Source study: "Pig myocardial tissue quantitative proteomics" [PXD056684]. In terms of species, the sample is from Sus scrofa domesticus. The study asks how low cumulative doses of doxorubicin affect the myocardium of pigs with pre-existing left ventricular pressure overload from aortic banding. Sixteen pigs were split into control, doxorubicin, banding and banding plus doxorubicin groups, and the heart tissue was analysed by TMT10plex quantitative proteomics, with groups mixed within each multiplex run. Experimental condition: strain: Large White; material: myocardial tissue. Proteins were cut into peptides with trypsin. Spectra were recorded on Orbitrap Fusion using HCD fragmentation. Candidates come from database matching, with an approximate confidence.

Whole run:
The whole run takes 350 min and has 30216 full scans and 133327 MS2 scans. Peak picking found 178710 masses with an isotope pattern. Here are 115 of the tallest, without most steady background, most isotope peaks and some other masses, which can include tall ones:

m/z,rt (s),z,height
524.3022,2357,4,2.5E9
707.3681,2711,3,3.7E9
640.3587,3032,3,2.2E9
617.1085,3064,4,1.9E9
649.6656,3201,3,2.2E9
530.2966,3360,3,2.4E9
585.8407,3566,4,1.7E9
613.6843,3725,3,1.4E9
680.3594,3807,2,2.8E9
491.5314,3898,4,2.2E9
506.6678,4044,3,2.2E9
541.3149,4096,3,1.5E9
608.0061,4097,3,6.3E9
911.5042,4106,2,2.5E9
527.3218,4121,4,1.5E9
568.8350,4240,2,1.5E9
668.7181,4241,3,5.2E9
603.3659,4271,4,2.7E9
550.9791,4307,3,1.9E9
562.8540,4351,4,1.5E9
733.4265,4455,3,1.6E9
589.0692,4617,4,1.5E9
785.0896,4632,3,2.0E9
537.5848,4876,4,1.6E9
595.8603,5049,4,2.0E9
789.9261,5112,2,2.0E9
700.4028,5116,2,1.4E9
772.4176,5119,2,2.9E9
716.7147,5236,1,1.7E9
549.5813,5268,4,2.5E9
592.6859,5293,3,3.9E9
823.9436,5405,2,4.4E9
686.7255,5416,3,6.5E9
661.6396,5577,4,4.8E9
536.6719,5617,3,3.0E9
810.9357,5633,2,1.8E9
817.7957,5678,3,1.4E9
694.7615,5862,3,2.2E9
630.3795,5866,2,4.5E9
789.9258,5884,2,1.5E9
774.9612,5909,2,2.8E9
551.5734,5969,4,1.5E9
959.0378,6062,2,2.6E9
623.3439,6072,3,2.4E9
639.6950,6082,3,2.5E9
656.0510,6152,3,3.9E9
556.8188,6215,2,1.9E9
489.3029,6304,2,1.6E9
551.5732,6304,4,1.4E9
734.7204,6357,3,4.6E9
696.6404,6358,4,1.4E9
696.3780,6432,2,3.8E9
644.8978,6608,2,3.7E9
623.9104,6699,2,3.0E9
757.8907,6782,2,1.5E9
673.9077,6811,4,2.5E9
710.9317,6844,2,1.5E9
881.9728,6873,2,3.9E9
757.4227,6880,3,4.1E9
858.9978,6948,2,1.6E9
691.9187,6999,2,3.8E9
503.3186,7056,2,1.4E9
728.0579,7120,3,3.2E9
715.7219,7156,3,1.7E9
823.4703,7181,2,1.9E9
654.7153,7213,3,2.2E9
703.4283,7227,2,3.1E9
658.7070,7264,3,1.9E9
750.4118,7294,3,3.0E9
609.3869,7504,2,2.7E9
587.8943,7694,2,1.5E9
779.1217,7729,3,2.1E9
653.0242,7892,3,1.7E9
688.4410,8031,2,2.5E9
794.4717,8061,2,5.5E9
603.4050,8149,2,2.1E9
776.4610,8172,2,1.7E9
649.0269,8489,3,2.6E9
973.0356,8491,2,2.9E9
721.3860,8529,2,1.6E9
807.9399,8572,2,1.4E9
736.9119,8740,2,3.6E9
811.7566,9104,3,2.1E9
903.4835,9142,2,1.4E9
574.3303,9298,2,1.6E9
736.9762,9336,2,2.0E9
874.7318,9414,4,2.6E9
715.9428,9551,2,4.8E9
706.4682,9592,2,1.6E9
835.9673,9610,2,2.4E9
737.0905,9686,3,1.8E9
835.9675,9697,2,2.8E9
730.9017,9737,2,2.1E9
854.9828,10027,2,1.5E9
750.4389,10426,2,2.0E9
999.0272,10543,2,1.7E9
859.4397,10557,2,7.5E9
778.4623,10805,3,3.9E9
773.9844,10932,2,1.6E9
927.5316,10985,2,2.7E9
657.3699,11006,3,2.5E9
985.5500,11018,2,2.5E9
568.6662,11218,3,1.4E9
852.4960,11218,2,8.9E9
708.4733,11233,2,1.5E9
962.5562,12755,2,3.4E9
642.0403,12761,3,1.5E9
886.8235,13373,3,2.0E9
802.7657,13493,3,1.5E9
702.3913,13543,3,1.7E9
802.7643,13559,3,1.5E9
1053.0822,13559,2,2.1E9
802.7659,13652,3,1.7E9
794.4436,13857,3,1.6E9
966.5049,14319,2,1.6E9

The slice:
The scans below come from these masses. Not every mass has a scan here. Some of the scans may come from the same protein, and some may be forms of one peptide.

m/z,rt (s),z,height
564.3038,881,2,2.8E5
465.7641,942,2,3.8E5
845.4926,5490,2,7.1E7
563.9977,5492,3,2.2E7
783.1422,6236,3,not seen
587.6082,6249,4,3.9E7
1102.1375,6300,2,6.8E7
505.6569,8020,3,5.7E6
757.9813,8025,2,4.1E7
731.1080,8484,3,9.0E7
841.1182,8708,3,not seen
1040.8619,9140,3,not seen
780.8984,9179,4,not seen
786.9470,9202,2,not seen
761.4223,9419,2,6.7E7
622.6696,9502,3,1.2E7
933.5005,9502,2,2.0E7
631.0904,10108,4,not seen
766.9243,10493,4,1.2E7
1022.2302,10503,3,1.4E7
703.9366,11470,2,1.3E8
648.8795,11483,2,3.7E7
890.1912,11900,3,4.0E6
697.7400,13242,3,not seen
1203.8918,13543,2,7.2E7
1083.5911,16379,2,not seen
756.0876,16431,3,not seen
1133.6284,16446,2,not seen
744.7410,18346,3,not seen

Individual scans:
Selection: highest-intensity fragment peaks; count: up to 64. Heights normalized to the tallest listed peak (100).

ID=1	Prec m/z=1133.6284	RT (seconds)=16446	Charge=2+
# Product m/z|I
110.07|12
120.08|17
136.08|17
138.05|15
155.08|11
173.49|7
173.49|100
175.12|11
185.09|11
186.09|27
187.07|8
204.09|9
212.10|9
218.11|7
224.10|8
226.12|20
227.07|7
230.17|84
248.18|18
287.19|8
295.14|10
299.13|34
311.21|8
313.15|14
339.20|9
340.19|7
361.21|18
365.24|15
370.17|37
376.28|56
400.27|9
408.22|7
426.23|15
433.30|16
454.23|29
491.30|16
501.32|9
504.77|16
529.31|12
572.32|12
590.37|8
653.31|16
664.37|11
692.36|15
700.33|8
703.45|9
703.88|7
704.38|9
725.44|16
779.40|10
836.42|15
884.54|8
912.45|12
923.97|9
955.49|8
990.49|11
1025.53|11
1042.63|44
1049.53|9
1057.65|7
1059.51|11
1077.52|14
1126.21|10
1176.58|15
Match: [Acetyl]-AANATTNPSQLLPLELVDK[TMT6plex] (90%)
Fragment matches: 185.09: b2 | 230.17: intact tag | 295.14: int. TNP-H2O | 299.13: b3 | 313.15: int. TNP | 340.19: int. PLE | 370.17: b4 | 376.28: y1 | 426.23: int. PSQL | 491.30: y2 | 590.37: y3 | 703.45: y4 | 1042.63: y7

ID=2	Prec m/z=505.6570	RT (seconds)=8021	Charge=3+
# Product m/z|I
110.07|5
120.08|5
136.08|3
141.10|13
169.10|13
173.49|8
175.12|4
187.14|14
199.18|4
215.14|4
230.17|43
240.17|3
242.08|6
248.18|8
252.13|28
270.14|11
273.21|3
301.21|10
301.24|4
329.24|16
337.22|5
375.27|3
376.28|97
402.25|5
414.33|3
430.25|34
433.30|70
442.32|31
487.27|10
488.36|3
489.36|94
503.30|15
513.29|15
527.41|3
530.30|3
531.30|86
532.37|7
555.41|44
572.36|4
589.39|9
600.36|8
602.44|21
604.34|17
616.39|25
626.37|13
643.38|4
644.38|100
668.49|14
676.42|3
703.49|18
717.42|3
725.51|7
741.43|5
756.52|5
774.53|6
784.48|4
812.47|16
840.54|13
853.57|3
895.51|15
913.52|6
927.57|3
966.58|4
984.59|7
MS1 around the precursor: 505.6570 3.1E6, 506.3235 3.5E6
Match: [TMT6plex]-AETLPATLLK[TMT6plex] (99%)
Fragment matches: 141.10: int. PA-CO | 169.10: int. PA | 187.14: int. TL-CO | 215.14: int. TL | 230.17: intact tag | 252.13: int. PAT-H2O | 270.14: int. PAT | 273.21: a1 | 301.21: b1 | 376.28: y1 | 402.25: a2 | 430.25: b2 | 489.36: y2 | 503.30: a3 | 513.29: b3-H2O | 531.30: b3 | 602.44: y3 | 616.39: a4 | 626.37: b4-H2O | 644.38: b4 | 703.49: y4 | 741.43: b5 | 756.52: y5-H2O | 774.53: y5 | 784.48: a6 | 812.47: b6 | 853.57: y6-H2O | 895.51: b7-H2O | 913.52: b7

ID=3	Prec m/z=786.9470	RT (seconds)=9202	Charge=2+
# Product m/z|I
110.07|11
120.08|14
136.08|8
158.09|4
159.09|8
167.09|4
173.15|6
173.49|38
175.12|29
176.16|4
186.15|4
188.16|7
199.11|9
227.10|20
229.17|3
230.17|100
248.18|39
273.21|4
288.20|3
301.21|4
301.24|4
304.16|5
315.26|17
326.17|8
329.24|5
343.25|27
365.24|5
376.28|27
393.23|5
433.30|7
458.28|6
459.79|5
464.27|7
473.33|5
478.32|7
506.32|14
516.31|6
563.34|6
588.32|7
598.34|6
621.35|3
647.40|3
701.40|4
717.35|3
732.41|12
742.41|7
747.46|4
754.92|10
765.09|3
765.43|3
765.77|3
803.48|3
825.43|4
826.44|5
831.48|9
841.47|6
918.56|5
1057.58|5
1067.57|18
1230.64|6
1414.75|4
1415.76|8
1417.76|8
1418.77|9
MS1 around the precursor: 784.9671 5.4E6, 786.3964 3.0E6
Match: [TMT6plex]-LYPEVPEVLER (99%)
Fragment matches: 136.08: imm. Y | 158.09: y1-NH3 | 175.12: y1 | 230.17: intact tag | 304.16: y2 | 315.26: a1 | 326.17: int. PEV | 343.25: b1 | 478.32: a2 | 506.32: b2 | 516.31: y4 | 732.41: b4 | 742.41: y6 | 803.48: a5 | 831.48: b5 | 841.47: y7 | 1057.58: b7 | 1067.57: y9 | 1230.64: y10

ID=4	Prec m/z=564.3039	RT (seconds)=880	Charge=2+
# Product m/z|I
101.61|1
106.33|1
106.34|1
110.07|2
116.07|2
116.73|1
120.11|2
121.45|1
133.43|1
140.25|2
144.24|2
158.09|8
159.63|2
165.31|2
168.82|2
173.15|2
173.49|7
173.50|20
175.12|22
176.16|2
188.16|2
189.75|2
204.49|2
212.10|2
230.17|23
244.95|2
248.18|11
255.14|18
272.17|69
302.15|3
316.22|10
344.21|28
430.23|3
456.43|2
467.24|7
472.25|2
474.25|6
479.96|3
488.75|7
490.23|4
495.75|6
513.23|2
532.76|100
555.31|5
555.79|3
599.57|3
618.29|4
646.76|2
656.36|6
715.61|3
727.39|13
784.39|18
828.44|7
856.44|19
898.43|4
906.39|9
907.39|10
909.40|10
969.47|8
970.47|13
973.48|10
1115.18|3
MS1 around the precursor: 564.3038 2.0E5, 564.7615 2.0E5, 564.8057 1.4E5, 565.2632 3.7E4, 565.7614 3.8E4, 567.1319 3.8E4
Match: [TMT6plex]-NPNTAEPR (99%)
Fragment matches: 158.09: y1-NH3 | 175.12: y1 | 212.10: int. PN | 230.17: intact tag | 255.14: y2-NH3 | 272.17: y2 | 316.22: a1 | 344.21: b1 | 472.25: y4 | 513.23: int. PNTAE | 555.31: b3 | 555.79: precursor-NH3 2+ | 656.36: b4 | 727.39: b5 | 784.39: y7 | 828.44: a6 | 856.44: b6

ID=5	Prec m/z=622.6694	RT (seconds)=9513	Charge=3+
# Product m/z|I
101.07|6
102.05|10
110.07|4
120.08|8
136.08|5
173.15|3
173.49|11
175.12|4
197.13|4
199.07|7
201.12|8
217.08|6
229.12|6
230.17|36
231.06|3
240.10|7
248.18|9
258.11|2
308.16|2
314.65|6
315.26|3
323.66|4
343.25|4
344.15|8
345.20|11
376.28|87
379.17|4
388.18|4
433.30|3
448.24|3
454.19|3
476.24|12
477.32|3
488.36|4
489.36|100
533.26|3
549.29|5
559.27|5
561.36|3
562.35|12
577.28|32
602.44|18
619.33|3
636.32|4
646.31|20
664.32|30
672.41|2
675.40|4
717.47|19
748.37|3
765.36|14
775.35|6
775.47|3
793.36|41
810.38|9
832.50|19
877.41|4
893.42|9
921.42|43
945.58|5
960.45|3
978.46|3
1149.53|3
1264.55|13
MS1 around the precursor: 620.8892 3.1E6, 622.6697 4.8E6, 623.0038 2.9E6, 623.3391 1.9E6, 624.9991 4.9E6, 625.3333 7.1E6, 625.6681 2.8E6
Match: [TMT6plex]-DMTSEQLDDILK[TMT6plex] (99%)
Fragment matches: 101.07: imm. Q | 102.05: imm. E | 199.07: int. SE-H2O | 201.12: int. LD-CO | 217.08: int. SE | 229.12: int. LD | 230.17: intact tag | 231.06: int. DD | 240.10: int. EQ-H2O | 258.11: int. EQ | 344.15: int. LDD | 345.20: b1 | 376.28: y1 | 448.24: a2 | 476.24: b2 | 489.36: y2 | 549.29: a3 | 559.27: b3-H2O | 577.28: b3 | 602.44: y3 | 636.32: a4 | 646.31: b4-H2O | 664.32: b4 | 717.47: y4 | 765.36: a5 | 775.35: b5-H2O | 793.36: b5 | 832.50: y5 | 893.42: a6 | 921.42: b6 | 945.58: y6 | 1149.53: b8 | 1264.55: b9

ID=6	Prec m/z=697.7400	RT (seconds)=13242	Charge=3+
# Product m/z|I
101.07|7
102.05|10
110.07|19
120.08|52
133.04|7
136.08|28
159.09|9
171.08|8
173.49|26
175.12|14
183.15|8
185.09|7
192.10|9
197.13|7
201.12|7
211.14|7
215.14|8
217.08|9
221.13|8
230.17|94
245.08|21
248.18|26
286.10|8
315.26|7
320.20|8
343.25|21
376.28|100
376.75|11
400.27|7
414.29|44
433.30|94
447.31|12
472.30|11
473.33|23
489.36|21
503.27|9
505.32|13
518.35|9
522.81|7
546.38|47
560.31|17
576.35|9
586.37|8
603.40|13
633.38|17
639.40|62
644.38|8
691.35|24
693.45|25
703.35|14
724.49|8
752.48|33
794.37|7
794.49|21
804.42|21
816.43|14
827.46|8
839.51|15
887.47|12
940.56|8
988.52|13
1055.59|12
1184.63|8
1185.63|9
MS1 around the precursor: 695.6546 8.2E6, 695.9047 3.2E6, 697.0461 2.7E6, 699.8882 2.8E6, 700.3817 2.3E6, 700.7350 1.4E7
Match: [TMT6plex]-IAPQLSTDELTFLGK[TMT6plex] (99%)
Fragment matches: 101.07: imm. Q | 102.05: imm. E | 120.08: imm. F | 197.13: int. LT-H2O | 201.12: int. LS | 215.14: int. LT | 217.08: int. TD | 230.17: intact tag | 245.08: int. DE | 315.26: a1 | 343.25: b1 | 376.28: y1 | 414.29: b2 | 433.30: y2 | 546.38: y3 | 639.40: b4 | 693.45: y4 | 724.49: a5 | 752.48: b5 | 794.49: y5 | 839.51: b6 | 940.56: b7 | 1055.59: b8 | 1184.63: b9 | 1185.63: b9 iso1

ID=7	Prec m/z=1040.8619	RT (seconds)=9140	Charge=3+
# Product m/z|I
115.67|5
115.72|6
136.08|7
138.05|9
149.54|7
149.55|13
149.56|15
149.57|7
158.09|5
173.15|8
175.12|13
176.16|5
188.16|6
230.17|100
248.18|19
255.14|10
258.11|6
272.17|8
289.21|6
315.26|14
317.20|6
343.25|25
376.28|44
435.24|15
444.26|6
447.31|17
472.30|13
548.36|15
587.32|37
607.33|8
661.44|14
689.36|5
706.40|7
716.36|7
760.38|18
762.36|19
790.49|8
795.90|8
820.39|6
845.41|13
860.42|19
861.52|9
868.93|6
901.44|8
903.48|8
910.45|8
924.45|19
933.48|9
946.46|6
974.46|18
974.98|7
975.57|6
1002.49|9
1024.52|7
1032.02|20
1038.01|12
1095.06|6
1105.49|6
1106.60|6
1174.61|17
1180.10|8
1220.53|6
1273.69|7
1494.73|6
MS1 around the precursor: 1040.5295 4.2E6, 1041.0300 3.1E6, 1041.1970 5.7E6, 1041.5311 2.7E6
Match: [TMT6plex]-SLGC[Carbamidomethyl]DRPINYNAEQVGAILQQEYPR (99%)
Fragment matches: 136.08: imm. Y | 158.09: y1-NH3 | 175.12: y1 | 230.17: intact tag | 255.14: y2-NH3 | 272.17: y2 | 289.21: a1 | 317.20: b1 | 435.24: y3 | 760.38: b11 2+ | 762.36: b5 | 795.90: b12 2+ | 820.39: y6 | 860.42: b13 2+ | 901.44: b6-NH3 | 924.45: b14 2+ | 933.48: y7 | 1002.49: b16 2+ | 1038.01: b17 2+ | 1174.61: y10 | 1180.10: y20 2+ | 1273.69: y11
Probably co-isolated: [TMT6plex]-LEDEEEMNAELTAK[TMT6plex] (2+, m/z 1040.53): 376.28: y1 | 447.31: y2 | 472.30: b2 | 548.36: y3 | 587.32: b3 | 661.44: y4 | 716.36: b4 | 790.49: y5 | 845.41: b5 | 861.52: y6 | 974.46: b6 | 975.57: y7 | 1105.49: b7 | 1106.60: y8

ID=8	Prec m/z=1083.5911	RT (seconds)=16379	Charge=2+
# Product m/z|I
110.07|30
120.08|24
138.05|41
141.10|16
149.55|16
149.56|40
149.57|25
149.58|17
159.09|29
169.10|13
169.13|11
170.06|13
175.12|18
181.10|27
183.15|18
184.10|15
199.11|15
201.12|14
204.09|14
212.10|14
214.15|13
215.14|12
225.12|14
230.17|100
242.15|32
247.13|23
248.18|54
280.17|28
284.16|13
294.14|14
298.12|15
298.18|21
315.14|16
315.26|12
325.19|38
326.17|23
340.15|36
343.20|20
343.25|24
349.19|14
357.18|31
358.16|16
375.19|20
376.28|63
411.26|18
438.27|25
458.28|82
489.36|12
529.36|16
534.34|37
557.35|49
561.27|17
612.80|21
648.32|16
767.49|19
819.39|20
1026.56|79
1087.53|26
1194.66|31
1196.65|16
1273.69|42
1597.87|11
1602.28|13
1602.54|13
Match: unassigned

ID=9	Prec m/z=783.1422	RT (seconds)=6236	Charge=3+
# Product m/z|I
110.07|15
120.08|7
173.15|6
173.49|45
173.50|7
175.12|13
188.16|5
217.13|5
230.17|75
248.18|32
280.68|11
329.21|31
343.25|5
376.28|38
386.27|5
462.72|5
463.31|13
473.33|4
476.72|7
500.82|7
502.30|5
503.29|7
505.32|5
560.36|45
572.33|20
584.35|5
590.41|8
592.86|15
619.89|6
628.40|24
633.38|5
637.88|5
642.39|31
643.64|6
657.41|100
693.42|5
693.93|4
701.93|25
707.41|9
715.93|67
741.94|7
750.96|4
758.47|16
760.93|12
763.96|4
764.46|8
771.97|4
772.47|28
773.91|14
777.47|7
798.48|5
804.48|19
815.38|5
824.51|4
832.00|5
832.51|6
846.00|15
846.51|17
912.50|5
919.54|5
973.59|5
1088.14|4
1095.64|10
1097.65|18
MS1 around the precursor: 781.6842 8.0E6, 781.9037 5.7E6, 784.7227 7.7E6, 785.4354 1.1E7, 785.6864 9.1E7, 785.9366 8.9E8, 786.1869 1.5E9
Match: [TMT6plex]-RADAK[TMT6plex]PSVFIFPPSK[TMT6plex] (99%)
Fragment matches: 120.08: imm. F | 230.17: intact tag | 280.68: y3 2+ | 329.21: y4 2+ | 376.28: y1 | 386.27: b1 | 463.31: y2 | 500.82: b5 2+ | 560.36: y3 | 572.33: b3 | 584.35: b7-NH3 2+ | 592.86: b7 2+ | 642.39: b8 2+ | 657.41: y4 | 707.41: b9-NH3 2+ | 715.93: b9 2+ | 763.96: b10-NH3 2+ | 764.46: b10-NH3 2+ iso1 | 772.47: b10 2+ | 777.47: precursor-NH3 3+ | 804.48: y5 | 846.00: b11 2+ | 846.51: b11 2+ iso1

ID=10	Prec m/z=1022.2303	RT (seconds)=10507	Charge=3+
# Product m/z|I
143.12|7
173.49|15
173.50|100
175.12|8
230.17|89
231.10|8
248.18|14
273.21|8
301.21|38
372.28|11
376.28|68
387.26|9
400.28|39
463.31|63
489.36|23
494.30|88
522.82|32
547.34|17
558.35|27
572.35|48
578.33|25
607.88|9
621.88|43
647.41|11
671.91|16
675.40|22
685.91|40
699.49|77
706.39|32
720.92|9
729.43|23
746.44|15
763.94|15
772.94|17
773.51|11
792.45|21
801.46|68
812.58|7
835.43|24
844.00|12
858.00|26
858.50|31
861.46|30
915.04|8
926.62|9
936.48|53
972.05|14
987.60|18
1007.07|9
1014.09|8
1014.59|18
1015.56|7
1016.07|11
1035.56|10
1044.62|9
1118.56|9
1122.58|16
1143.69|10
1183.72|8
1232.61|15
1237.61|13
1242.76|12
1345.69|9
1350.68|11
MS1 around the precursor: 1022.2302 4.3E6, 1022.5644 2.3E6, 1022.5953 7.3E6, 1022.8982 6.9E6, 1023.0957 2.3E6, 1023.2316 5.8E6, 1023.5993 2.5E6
Match: [TMT6plex]-WK[TMT6plex]VDGVVQSSGILDSVTEQDSK[TMT6plex] (99%)
Fragment matches: 230.17: intact tag | 231.10: int. TE | 376.28: y1 | 387.26: b2 2+ | 463.31: y2 | 494.30: b4 2+ | 522.82: b5 2+ | 572.35: b6 2+ | 578.33: y3 | 621.88: b7 2+ | 685.91: b8 2+ | 706.39: y4 | 729.43: b9 2+ | 763.94: b10-H2O 2+ | 772.94: b10 2+ | 773.51: b2 | 792.45: b11-H2O 2+ | 801.46: b11 2+ | 835.43: y5 | 858.00: b12 2+ | 858.50: b12 2+ iso1 | 936.48: y6 | 972.05: b14 2+ | 987.60: b4 | 1015.56: b15 2+ | 1044.62: b5 | 1122.58: y8 | 1143.69: b6 | 1237.61: y9 | 1242.76: b7 | 1350.68: y10

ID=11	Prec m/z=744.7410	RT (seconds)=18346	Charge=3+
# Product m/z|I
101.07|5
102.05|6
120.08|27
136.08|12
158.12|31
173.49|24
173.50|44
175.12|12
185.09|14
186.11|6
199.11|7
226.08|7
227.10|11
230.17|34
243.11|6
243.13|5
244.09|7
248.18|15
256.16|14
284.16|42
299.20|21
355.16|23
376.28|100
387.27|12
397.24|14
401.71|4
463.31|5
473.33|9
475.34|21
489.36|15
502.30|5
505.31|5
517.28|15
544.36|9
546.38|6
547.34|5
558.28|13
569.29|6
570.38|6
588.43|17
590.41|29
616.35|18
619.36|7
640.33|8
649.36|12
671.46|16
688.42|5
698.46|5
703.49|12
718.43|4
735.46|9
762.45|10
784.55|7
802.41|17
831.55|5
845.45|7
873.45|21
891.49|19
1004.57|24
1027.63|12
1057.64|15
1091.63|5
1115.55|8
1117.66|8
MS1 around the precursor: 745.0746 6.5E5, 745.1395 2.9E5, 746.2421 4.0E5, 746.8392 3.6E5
Match: [TMT6plex]-TGEVEGANQLLELFDLVR (99%)
Fragment matches: 101.07: imm. Q | 102.05: imm. E | 120.08: imm. F | 175.12: y1 | 230.17: intact tag | 243.11: int. GAN | 387.27: y3 | 502.30: y4 | 517.28: b3 | 616.35: b4 | 649.36: y5 | 762.45: y6 | 802.41: b6 | 845.45: a7 | 873.45: b7 | 891.49: y7 | 1004.57: y8 | 1115.55: b9 | 1117.66: y9

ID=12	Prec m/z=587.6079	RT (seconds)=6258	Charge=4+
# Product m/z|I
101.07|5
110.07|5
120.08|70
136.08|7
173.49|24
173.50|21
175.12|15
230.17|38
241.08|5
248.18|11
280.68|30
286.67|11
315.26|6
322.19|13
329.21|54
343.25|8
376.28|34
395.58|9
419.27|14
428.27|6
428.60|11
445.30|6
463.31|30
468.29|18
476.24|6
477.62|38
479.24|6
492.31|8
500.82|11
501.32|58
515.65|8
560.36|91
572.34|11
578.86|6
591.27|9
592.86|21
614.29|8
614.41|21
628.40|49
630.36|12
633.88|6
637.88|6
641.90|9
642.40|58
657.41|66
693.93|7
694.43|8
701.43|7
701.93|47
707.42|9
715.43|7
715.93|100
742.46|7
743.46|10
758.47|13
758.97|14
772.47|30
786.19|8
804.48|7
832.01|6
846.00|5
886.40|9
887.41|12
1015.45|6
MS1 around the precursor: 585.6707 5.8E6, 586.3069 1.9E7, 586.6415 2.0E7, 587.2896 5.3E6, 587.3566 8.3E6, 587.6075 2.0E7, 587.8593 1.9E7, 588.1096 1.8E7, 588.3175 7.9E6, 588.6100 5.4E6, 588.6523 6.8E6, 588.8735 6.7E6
The same neutral mass as scan 9, at another charge and at about the same time. Shared peaks include scan 9's b11 2+, y1, y2, y3, y3 2+, y4, y4 2+ and y5.
Match: [TMT6plex]-RADAK[TMT6plex]PSVFIFPPSK[TMT6plex] (99%)
Fragment matches: 120.08: imm. F | 230.17: intact tag | 280.68: y3 2+ | 286.67: b3 2+ | 322.19: b4 2+ | 329.21: y4 2+ | 376.28: y1 | 395.58: b7 3+ | 428.60: b8 3+ | 445.30: y2-H2O | 463.31: y2 | 477.62: b9 3+ | 492.31: b5-NH3 2+ | 500.82: b5 2+ | 560.36: y3 | 572.34: b3 | 592.86: b7 2+ | 633.88: b8-NH3 2+ | 642.40: b8 2+ | 657.41: y4 | 707.42: b9-NH3 2+ | 715.93: b9 2+ | 772.47: b10 2+ | 804.48: y5 | 846.00: b11 2+
Probably co-isolated: [TMT6plex]-ITGLQEGNTYEFR (3+, m/z 586.31): 175.12: y1 | 501.32: b3 | 614.29: y4 | 614.41: b4 | 742.46: b5 | 886.40: y7 | 1015.45: y8

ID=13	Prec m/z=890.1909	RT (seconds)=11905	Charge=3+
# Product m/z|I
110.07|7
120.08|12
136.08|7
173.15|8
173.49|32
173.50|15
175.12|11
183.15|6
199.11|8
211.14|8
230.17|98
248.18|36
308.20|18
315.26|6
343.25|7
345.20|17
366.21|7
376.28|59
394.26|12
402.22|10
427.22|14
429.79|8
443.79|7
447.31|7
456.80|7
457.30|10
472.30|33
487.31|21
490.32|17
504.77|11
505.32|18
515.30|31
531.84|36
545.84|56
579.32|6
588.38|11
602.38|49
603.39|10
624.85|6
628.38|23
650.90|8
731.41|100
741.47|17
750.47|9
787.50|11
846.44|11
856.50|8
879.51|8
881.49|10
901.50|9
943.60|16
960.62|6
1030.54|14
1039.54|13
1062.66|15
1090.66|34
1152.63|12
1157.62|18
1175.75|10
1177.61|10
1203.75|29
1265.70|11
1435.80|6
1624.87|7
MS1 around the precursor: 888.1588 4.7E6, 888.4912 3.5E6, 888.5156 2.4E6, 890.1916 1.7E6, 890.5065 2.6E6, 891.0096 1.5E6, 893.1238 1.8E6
Match: [TMT6plex]-K[TMT6plex]AEVGFLPPLPTLDPEEK[TMT6plex] with an M+1 precursor (99%)
Fragment matches: 120.08: imm. F | 183.15: int. LP-CO | 199.11: int. PT | 211.14: int. LP | 230.17: intact tag | 308.20: int. LPP | 366.21: y4 2+ | 376.28: y1 | 394.26: b3 2+ | 427.22: int. PTLD | 443.79: b4 2+ | 472.30: b5 2+ | 487.31: y2-H2O | 505.32: y2 | 545.84: b6 2+ | 579.32: y8 2+ | 602.38: b7 2+ | 650.90: b8 2+ | 731.41: y4 | 787.50: b3 | 846.44: y5 | 943.60: b5 | 1062.66: a6 | 1090.66: b6 | 1157.62: y8 | 1175.75: a7 | 1203.75: b7

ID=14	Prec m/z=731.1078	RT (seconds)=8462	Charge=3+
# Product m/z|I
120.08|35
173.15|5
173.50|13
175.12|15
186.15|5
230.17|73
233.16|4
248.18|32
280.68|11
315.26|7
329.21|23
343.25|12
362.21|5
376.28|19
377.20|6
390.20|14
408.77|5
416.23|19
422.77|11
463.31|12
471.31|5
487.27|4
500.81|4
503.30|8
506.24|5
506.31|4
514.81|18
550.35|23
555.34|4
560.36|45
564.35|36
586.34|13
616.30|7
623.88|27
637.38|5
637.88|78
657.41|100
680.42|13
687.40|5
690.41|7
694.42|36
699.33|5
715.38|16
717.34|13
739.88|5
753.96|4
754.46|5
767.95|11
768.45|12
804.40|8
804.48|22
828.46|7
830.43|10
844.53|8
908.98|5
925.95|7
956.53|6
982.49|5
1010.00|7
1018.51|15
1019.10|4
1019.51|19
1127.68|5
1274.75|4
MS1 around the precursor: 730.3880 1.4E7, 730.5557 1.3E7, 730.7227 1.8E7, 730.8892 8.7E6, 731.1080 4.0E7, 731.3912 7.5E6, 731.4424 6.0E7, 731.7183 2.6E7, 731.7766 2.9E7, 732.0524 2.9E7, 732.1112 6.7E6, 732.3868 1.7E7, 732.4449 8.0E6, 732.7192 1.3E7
Compared with scan 12, this peptide measures about 156.10 Da lighter. Recurring here: scan 12's y1, y2, y3, y3 2+, y4, y4 2+ and y5. Moved by the same mass, divided by the ion's charge: scan 12's b3 to 416.23 (b2 here), b5 2+ to 422.77 (b4 2+ here), b7 2+ to 514.81 (b6 2+ here), b8 2+ to 564.35 (b7 2+ here), b9 2+ to 637.88 (b8 2+ here).
Match: [TMT6plex]-ADAK[TMT6plex]PSVFIFPPSK[TMT6plex] (99%)
Fragment matches: 120.08: imm. F | 230.17: intact tag | 280.68: y3 2+ | 329.21: y4 2+ | 376.28: y1 | 416.23: b2 | 422.77: b4 2+ | 463.31: y2 | 487.27: b3 | 514.81: b6 2+ | 555.34: b7-H2O 2+ | 560.36: y3 | 564.35: b7 2+ | 637.88: b8 2+ | 657.41: y4 | 694.42: b9 2+ | 767.95: b10 2+ | 768.45: b10 2+ iso1 | 804.48: y5 | 844.53: b4 | 1127.68: b7 | 1274.75: b8
Probably co-isolated: [TMT6plex]-LQDEIQNMK[TMT6plex]EEMAR (3+, m/z 731.72): 175.12: y1 | 377.20: y3 | 471.31: b2 | 506.24: y4 | 586.34: b3 | 715.38: b4 | 828.46: b5 | 956.53: b6

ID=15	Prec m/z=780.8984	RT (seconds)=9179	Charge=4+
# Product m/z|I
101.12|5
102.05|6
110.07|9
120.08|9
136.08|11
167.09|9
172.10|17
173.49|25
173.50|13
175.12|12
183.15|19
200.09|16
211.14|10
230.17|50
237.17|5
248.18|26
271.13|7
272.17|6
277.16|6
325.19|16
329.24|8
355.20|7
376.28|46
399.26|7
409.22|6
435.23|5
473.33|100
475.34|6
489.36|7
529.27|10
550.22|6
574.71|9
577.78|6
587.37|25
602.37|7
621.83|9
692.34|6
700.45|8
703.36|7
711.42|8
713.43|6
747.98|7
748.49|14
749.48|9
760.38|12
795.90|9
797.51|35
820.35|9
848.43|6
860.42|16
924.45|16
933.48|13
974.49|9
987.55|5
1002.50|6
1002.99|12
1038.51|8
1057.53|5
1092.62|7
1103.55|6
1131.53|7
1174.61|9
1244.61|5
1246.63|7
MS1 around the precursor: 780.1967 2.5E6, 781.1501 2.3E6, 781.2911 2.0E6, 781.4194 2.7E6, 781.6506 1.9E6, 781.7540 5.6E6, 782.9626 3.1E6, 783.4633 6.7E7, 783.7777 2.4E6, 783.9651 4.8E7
Same neutral mass as scan 7, in a different charge state. The peaks in common include that scan's b12 2+, b13 2+, b14 2+, b16 2+, y1, y2, y3 and y7.
Match: [TMT6plex]-SLGC[Carbamidomethyl]DRPINYNAEQVGAILQQEYPR (99%)
Fragment matches: 102.05: imm. E | 136.08: imm. Y | 175.12: y1 | 230.17: intact tag | 272.17: y2 | 435.23: y3 | 621.83: b9 2+ | 692.34: y5 | 703.36: b10 2+ | 760.38: b11 2+ | 795.90: b12 2+ | 860.42: b13 2+ | 924.45: b14 2+ | 933.48: y7 | 1002.50: b16 2+ | 1002.99: b16 2+ iso1

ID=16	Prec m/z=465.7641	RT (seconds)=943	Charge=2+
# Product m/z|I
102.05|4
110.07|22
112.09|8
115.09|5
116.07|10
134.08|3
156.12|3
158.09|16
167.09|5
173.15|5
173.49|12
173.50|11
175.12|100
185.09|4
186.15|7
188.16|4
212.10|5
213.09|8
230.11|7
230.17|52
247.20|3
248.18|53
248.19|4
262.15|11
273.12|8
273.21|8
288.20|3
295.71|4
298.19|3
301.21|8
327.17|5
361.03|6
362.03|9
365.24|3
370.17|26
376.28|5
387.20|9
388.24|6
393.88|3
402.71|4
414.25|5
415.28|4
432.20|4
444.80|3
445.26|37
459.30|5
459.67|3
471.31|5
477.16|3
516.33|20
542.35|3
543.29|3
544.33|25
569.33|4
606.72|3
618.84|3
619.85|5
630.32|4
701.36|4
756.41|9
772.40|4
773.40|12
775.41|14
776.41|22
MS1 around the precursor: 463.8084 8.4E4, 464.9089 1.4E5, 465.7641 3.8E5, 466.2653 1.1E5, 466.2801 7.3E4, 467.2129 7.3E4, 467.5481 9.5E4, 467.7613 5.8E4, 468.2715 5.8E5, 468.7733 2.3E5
Match: [TMT6plex]-ASGVPDR (95%)
Fragment matches: 112.09: imm. R-NH3 | 158.09: y1-NH3 | 175.12: y1 | 230.17: intact tag | 273.12: y2-NH3 | 273.21: a1 | 301.21: b1 | 370.17: y3-NH3 | 387.20: y3 | 388.24: b2 | 445.26: b3 | 516.33: a4 | 543.29: y5 | 544.33: b4 | 630.32: y6 | 756.41: b6

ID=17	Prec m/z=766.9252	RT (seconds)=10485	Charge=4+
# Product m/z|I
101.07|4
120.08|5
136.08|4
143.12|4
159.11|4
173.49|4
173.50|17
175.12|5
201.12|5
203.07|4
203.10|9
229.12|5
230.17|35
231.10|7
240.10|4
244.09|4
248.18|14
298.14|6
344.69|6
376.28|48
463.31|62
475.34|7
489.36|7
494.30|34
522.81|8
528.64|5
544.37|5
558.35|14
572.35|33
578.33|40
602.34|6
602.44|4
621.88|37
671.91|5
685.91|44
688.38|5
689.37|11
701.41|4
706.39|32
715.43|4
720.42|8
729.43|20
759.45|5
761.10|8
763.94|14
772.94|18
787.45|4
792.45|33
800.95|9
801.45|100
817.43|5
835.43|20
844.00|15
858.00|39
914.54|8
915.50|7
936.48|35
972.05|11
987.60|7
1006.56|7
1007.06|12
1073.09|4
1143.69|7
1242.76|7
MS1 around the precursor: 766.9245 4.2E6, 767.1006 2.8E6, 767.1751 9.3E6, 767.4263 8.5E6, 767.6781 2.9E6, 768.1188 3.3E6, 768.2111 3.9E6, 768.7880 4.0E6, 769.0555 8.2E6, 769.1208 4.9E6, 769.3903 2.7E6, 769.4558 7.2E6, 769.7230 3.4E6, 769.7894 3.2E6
The same neutral mass as scan 10, at another charge and at about the same time. Shared peaks include scan 10's b12 2+, b14 2+, y1, y2, y3, y4, y5 and y6.
Match: [TMT6plex]-WK[TMT6plex]VDGVVQSSGILDSVTEQDSK[TMT6plex] (99%)
Fragment matches: 101.07: imm. Q | 201.12: int. VT | 203.07: int. DS | 203.10: int. TE-CO | 229.12: int. LD | 230.17: intact tag | 231.10: int. TE | 244.09: int. QD | 344.69: y4-H2O 2+ | 376.28: y1 | 463.31: y2 | 494.30: b4 2+ | 522.81: b5 2+ | 572.35: b6 2+ | 578.33: y3 | 621.88: b7 2+ | 685.91: b8 2+ | 688.38: y4-H2O | 689.37: y4-NH3 | 706.39: y4 | 720.42: b9-H2O 2+ | 729.43: b9 2+ | 763.94: b10-H2O 2+ | 772.94: b10 2+ | 792.45: b11-H2O 2+ | 801.45: b11 2+ | 817.43: y5-H2O | 835.43: y5 | 858.00: b12 2+ | 914.54: b13 2+ | 936.48: y6 | 972.05: b14 2+ | 987.60: b4 | 1006.56: b15-H2O 2+ | 1007.06: b15-NH3 2+ | 1143.69: b6 | 1242.76: b7

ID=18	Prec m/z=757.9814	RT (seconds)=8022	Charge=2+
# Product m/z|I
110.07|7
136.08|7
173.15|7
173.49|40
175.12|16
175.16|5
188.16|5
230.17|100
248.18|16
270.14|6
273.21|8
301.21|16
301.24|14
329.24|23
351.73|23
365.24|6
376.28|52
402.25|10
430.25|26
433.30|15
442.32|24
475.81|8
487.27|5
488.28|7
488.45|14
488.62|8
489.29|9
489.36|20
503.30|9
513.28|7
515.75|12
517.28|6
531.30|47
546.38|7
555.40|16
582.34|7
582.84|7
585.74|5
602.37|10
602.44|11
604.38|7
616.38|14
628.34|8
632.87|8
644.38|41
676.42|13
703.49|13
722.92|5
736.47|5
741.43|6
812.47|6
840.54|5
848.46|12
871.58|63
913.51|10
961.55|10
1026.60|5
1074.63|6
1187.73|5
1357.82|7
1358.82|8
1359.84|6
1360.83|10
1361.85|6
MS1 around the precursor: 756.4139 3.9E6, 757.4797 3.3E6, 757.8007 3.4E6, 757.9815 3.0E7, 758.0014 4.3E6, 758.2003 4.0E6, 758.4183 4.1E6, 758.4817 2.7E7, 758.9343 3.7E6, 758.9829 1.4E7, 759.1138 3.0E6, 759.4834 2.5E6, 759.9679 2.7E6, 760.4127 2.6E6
Same neutral mass as scan 2, in a different charge state and at about the same time. The peaks in common include scan 2's b4, b5, b6, b7, y1, y2, y3 and y4.
Match: [TMT6plex]-AETLPATLLK[TMT6plex] (99%)
Fragment matches: 230.17: intact tag | 270.14: int. PAT | 273.21: a1 | 301.21: b1 | 376.28: y1 | 402.25: a2 | 430.25: b2 | 489.36: y2 | 503.30: a3 | 513.28: b3-H2O | 531.30: b3 | 602.44: y3 | 616.38: a4 | 644.38: b4 | 703.49: y4 | 741.43: b5 | 812.47: b6 | 871.58: y6 | 913.51: b7 | 1026.60: b8

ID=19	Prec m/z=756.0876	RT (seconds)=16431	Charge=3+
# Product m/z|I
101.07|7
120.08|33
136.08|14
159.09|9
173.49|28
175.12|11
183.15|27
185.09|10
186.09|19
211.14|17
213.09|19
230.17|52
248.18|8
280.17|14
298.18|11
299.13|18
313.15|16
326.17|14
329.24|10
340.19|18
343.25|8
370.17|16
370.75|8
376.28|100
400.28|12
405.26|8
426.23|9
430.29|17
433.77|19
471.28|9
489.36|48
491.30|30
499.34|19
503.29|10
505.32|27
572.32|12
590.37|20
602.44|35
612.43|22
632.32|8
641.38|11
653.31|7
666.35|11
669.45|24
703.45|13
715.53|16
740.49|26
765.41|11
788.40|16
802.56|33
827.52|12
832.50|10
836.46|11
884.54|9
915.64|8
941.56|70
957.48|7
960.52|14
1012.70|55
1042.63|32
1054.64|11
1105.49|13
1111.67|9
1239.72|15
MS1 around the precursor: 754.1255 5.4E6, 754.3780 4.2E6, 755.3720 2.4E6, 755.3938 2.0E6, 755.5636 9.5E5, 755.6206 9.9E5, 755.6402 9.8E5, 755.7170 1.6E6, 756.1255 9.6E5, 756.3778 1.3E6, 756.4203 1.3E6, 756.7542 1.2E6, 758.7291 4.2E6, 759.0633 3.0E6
The same neutral mass as scan 1, in a different charge state and at about the same time. Shared peaks include that scan's b2, b3, b4, y1, y2, y3, y4 and y7.
Match: [Acetyl]-AANATTNPSQLLPLELVDK[TMT6plex] (99%)
Fragment matches: 101.07: imm. Q | 185.09: b2 | 230.17: intact tag | 299.13: b3 | 313.15: int. TNP | 340.19: int. PLE | 370.17: b4 | 376.28: y1 | 426.23: int. PSQL | 491.30: y2 | 590.37: y3 | 703.45: y4 | 832.50: y5 | 1042.63: y7

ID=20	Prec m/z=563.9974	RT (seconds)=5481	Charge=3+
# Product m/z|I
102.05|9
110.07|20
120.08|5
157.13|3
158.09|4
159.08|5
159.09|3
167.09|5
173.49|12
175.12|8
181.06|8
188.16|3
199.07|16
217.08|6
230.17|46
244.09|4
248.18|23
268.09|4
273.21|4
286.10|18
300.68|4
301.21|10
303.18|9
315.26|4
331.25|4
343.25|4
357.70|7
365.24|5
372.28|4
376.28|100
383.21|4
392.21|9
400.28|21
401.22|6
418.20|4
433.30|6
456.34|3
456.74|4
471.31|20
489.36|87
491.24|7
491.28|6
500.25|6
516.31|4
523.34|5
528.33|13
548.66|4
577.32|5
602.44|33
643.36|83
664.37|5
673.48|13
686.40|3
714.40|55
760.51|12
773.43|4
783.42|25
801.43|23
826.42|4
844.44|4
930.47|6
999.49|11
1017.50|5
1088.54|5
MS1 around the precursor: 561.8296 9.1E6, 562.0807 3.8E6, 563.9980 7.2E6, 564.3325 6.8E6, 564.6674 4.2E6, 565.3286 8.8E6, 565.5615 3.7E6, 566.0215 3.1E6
Match: [TMT6plex]-AVAGDASESALLK[TMT6plex] (99%)
Fragment matches: 102.05: imm. E | 159.08: int. AS | 199.07: int. SE-H2O | 217.08: int. SE | 230.17: intact tag | 244.09: int. AGD | 273.21: a1 | 301.21: b1 | 372.28: a2 | 376.28: y1 | 400.28: b2 | 471.31: b3 | 489.36: y2 | 528.33: b4 | 602.44: y3 | 643.36: b5 | 673.48: y4 | 686.40: a6 | 714.40: b6 | 760.51: y5 | 773.43: a7 | 783.42: b7-H2O | 801.43: b7 | 930.47: b8 | 999.49: b9-H2O | 1017.50: b9 | 1088.54: b10

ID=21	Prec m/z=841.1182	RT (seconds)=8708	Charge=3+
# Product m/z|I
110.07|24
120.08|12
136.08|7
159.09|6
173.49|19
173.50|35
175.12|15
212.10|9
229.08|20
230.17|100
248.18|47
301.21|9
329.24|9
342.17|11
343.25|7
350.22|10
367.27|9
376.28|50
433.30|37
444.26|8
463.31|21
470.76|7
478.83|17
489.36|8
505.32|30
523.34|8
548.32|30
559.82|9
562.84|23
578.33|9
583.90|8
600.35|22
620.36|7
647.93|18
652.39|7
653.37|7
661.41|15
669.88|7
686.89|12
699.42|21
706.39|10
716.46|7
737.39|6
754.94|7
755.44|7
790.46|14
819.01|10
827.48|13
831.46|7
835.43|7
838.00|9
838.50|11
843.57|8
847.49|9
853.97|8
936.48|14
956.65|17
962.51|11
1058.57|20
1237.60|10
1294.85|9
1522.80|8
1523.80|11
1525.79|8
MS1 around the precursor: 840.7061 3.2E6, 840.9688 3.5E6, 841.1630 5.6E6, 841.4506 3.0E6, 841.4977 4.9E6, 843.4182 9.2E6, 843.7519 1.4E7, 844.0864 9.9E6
Against scan 10, the neutral mass is about 543.34 Da lighter. Shared peaks include that scan's y1, y2, y3, y4, y5, y6 and y9. Shifted by that mass: scan 10's b4 to 444.26 (b2 here), b6 to 600.35 (b4 here), b7 to 699.42 (b5 here).
Match: [TMT6plex]-VDGVVQSSGILDSVTEQDSK[TMT6plex] (99%)
Fragment matches: 230.17: intact tag | 329.24: b1 | 376.28: y1 | 444.26: b2 | 463.31: y2 | 578.33: y3 | 600.35: b4 | 699.42: b5 | 706.39: y4 | 827.48: b6 | 835.43: y5 | 936.48: y6 | 1058.57: b9 | 1237.60: y9

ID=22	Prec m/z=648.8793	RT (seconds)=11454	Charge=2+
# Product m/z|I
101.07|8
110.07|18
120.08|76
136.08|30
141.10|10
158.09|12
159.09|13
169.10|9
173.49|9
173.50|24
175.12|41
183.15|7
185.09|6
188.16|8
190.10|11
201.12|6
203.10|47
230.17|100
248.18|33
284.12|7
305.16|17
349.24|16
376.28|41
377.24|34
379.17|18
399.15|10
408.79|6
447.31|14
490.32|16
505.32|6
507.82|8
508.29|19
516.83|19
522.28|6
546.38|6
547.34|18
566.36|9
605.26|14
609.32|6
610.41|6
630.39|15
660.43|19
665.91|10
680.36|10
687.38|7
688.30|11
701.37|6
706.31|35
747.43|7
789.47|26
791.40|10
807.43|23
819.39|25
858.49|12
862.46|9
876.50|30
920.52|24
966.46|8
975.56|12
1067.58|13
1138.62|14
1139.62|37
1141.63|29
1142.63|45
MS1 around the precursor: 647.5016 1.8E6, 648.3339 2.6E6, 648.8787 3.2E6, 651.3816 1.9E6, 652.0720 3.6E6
Match: [TMT6plex]-FIGLESVFR (99%)
Fragment matches: 120.08: imm. F | 158.09: y1-NH3 | 175.12: y1 | 230.17: intact tag | 305.16: y2-NH3 | 349.24: a1 | 377.24: b1 | 490.32: b2 | 508.29: y4 | 547.34: b3 | 660.43: b4 | 789.47: b5 | 807.43: y7 | 858.49: b6-H2O | 876.50: b6 | 920.52: y8

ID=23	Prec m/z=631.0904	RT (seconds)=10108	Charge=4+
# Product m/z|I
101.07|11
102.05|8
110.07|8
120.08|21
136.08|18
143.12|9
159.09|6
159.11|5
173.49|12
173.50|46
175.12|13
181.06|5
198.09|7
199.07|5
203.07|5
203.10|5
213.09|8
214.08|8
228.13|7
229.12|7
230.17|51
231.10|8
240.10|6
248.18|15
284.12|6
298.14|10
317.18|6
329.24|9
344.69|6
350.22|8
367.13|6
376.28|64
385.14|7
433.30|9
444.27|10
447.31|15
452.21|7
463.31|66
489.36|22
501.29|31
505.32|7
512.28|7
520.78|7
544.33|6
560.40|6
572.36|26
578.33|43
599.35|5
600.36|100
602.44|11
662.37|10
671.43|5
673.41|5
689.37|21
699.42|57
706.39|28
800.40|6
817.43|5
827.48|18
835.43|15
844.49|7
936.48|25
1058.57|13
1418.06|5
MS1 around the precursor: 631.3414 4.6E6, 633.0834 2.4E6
Same neutral mass as scan 21, in a different charge state, but 23 min later. Recurring here: that scan's b6, b9, y1, y2, y3, y4, y5 and y6.
Match: [TMT6plex]-VDGVVQSSGILDSVTEQDSK[TMT6plex] (99%)
Fragment matches: 101.07: imm. Q | 102.05: imm. E | 203.07: int. DS | 203.10: int. TE-CO | 213.09: int. TE-H2O | 228.13: int. VQ | 229.12: int. LD | 230.17: intact tag | 231.10: int. TE | 329.24: b1 | 344.69: y4-H2O 2+ | 376.28: y1 | 444.27: b2 | 463.31: y2 | 501.29: b3 | 572.36: a4 | 578.33: y3 | 600.36: b4 | 671.43: a5 | 689.37: y4-NH3 | 699.42: b5 | 706.39: y4 | 817.43: y5-H2O | 827.48: b6 | 835.43: y5 | 936.48: y6 | 1058.57: b9

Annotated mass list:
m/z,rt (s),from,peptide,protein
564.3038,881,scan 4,[TMT6plex]-NPNTAEPR,ATP1A1
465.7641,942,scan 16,[TMT6plex]-ASGVPDR,Ig-like domain-containing protein (A0A4X1W4H6)
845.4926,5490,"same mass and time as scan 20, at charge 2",[TMT6plex]-AVAGDASESALLK[TMT6plex],ATP1A1
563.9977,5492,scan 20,[TMT6plex]-AVAGDASESALLK[TMT6plex],ATP1A1
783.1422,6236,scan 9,[TMT6plex]-RADAK[TMT6plex]PSVFIFPPSK[TMT6plex],Ig-like domain-containing protein (A0A4X1W4H6)
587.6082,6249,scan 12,[TMT6plex]-RADAK[TMT6plex]PSVFIFPPSK[TMT6plex],Ig-like domain-containing protein (A0A4X1W4H6)
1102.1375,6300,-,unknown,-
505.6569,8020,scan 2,[TMT6plex]-AETLPATLLK[TMT6plex],PTGR3
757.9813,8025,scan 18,[TMT6plex]-AETLPATLLK[TMT6plex],PTGR3
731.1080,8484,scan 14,[TMT6plex]-ADAK[TMT6plex]PSVFIFPPSK[TMT6plex],Ig-like domain-containing protein (A0A4X1W4H6)
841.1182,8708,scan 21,[TMT6plex]-VDGVVQSSGILDSVTEQDSK[TMT6plex],Ig-like domain-containing protein (A0A4X1W4H6)
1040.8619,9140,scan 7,[TMT6plex]-SLGC[Carbamidomethyl]DRPINYNAEQVGAILQQEYPR,PTGR3
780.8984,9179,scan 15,[TMT6plex]-SLGC[Carbamidomethyl]DRPINYNAEQVGAILQQEYPR,PTGR3
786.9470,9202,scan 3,[TMT6plex]-LYPEVPEVLER,MDP1
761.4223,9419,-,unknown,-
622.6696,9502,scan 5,[TMT6plex]-DMTSEQLDDILK[TMT6plex],ATP1A1
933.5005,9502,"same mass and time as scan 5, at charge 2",[TMT6plex]-DMTSEQLDDILK[TMT6plex],ATP1A1
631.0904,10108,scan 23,[TMT6plex]-VDGVVQSSGILDSVTEQDSK[TMT6plex],Ig-like domain-containing protein (A0A4X1W4H6)
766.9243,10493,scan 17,[TMT6plex]-WK[TMT6plex]VDGVVQSSGILDSVTEQDSK[TMT6plex],Ig-like domain-containing protein (A0A4X1W4H6)
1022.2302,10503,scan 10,[TMT6plex]-WK[TMT6plex]VDGVVQSSGILDSVTEQDSK[TMT6plex],Ig-like domain-containing protein (A0A4X1W4H6)
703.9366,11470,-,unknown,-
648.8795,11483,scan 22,[TMT6plex]-FIGLESVFR,PTGR3
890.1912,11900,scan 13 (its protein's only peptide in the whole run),[TMT6plex]-K[TMT6plex]AEVGFLPPLPTLDPEEK[TMT6plex] with an M+1 precursor,Afamin (A0A8D1VCX2) (rests on one peptide)
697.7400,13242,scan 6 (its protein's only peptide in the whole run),[TMT6plex]-IAPQLSTDELTFLGK[TMT6plex],Afamin (A0A8D1VCX2) (rests on one peptide)
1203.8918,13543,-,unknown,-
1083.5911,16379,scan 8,unknown,-
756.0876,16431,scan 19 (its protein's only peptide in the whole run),[Acetyl]-AANATTNPSQLLPLELVDK[TMT6plex],LSM5 (rests on one peptide)
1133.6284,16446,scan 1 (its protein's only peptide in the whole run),[Acetyl]-AANATTNPSQLLPLELVDK[TMT6plex],LSM5 (rests on one peptide)
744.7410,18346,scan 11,[TMT6plex]-TGEVEGANQLLELFDLVR,MDP1

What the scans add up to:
- Scans 2, 7, 15, 18 and 22: 3 peptides of 15-oxoprostaglandin 13-reductase (PTGR3, A0A287A6F5). These scans cover residues 215-239, 286-295 and 343-351 of its 377 residues.
- Scans 3 and 11: 2 peptides of Magnesium-dependent phosphatase 1 (MDP1, A0A8D1ZDD5). These scans cover residues 47-57 and 71-88 of its 164 residues.
- Scans 4, 5 and 20: 3 peptides of Sodium/potassium-transporting ATPase subunit alpha-1 (ATP1A1, P05024). These scans cover residues 444-456, 493-500 and 670-681 of its 1021 residues.
- Scans 6 and 13: 2 peptides of Afamin (A0A8D1VCX2). These scans cover residues 130-147 and 438-452 of its 616 residues.
- Scans 9, 10, 12, 14, 16, 17, 21 and 23: 5 peptides of Ig-like domain-containing protein (A0A4X1W4H6). These scans cover residues 79-85, 131-145 and 171-192 of its 239 residues.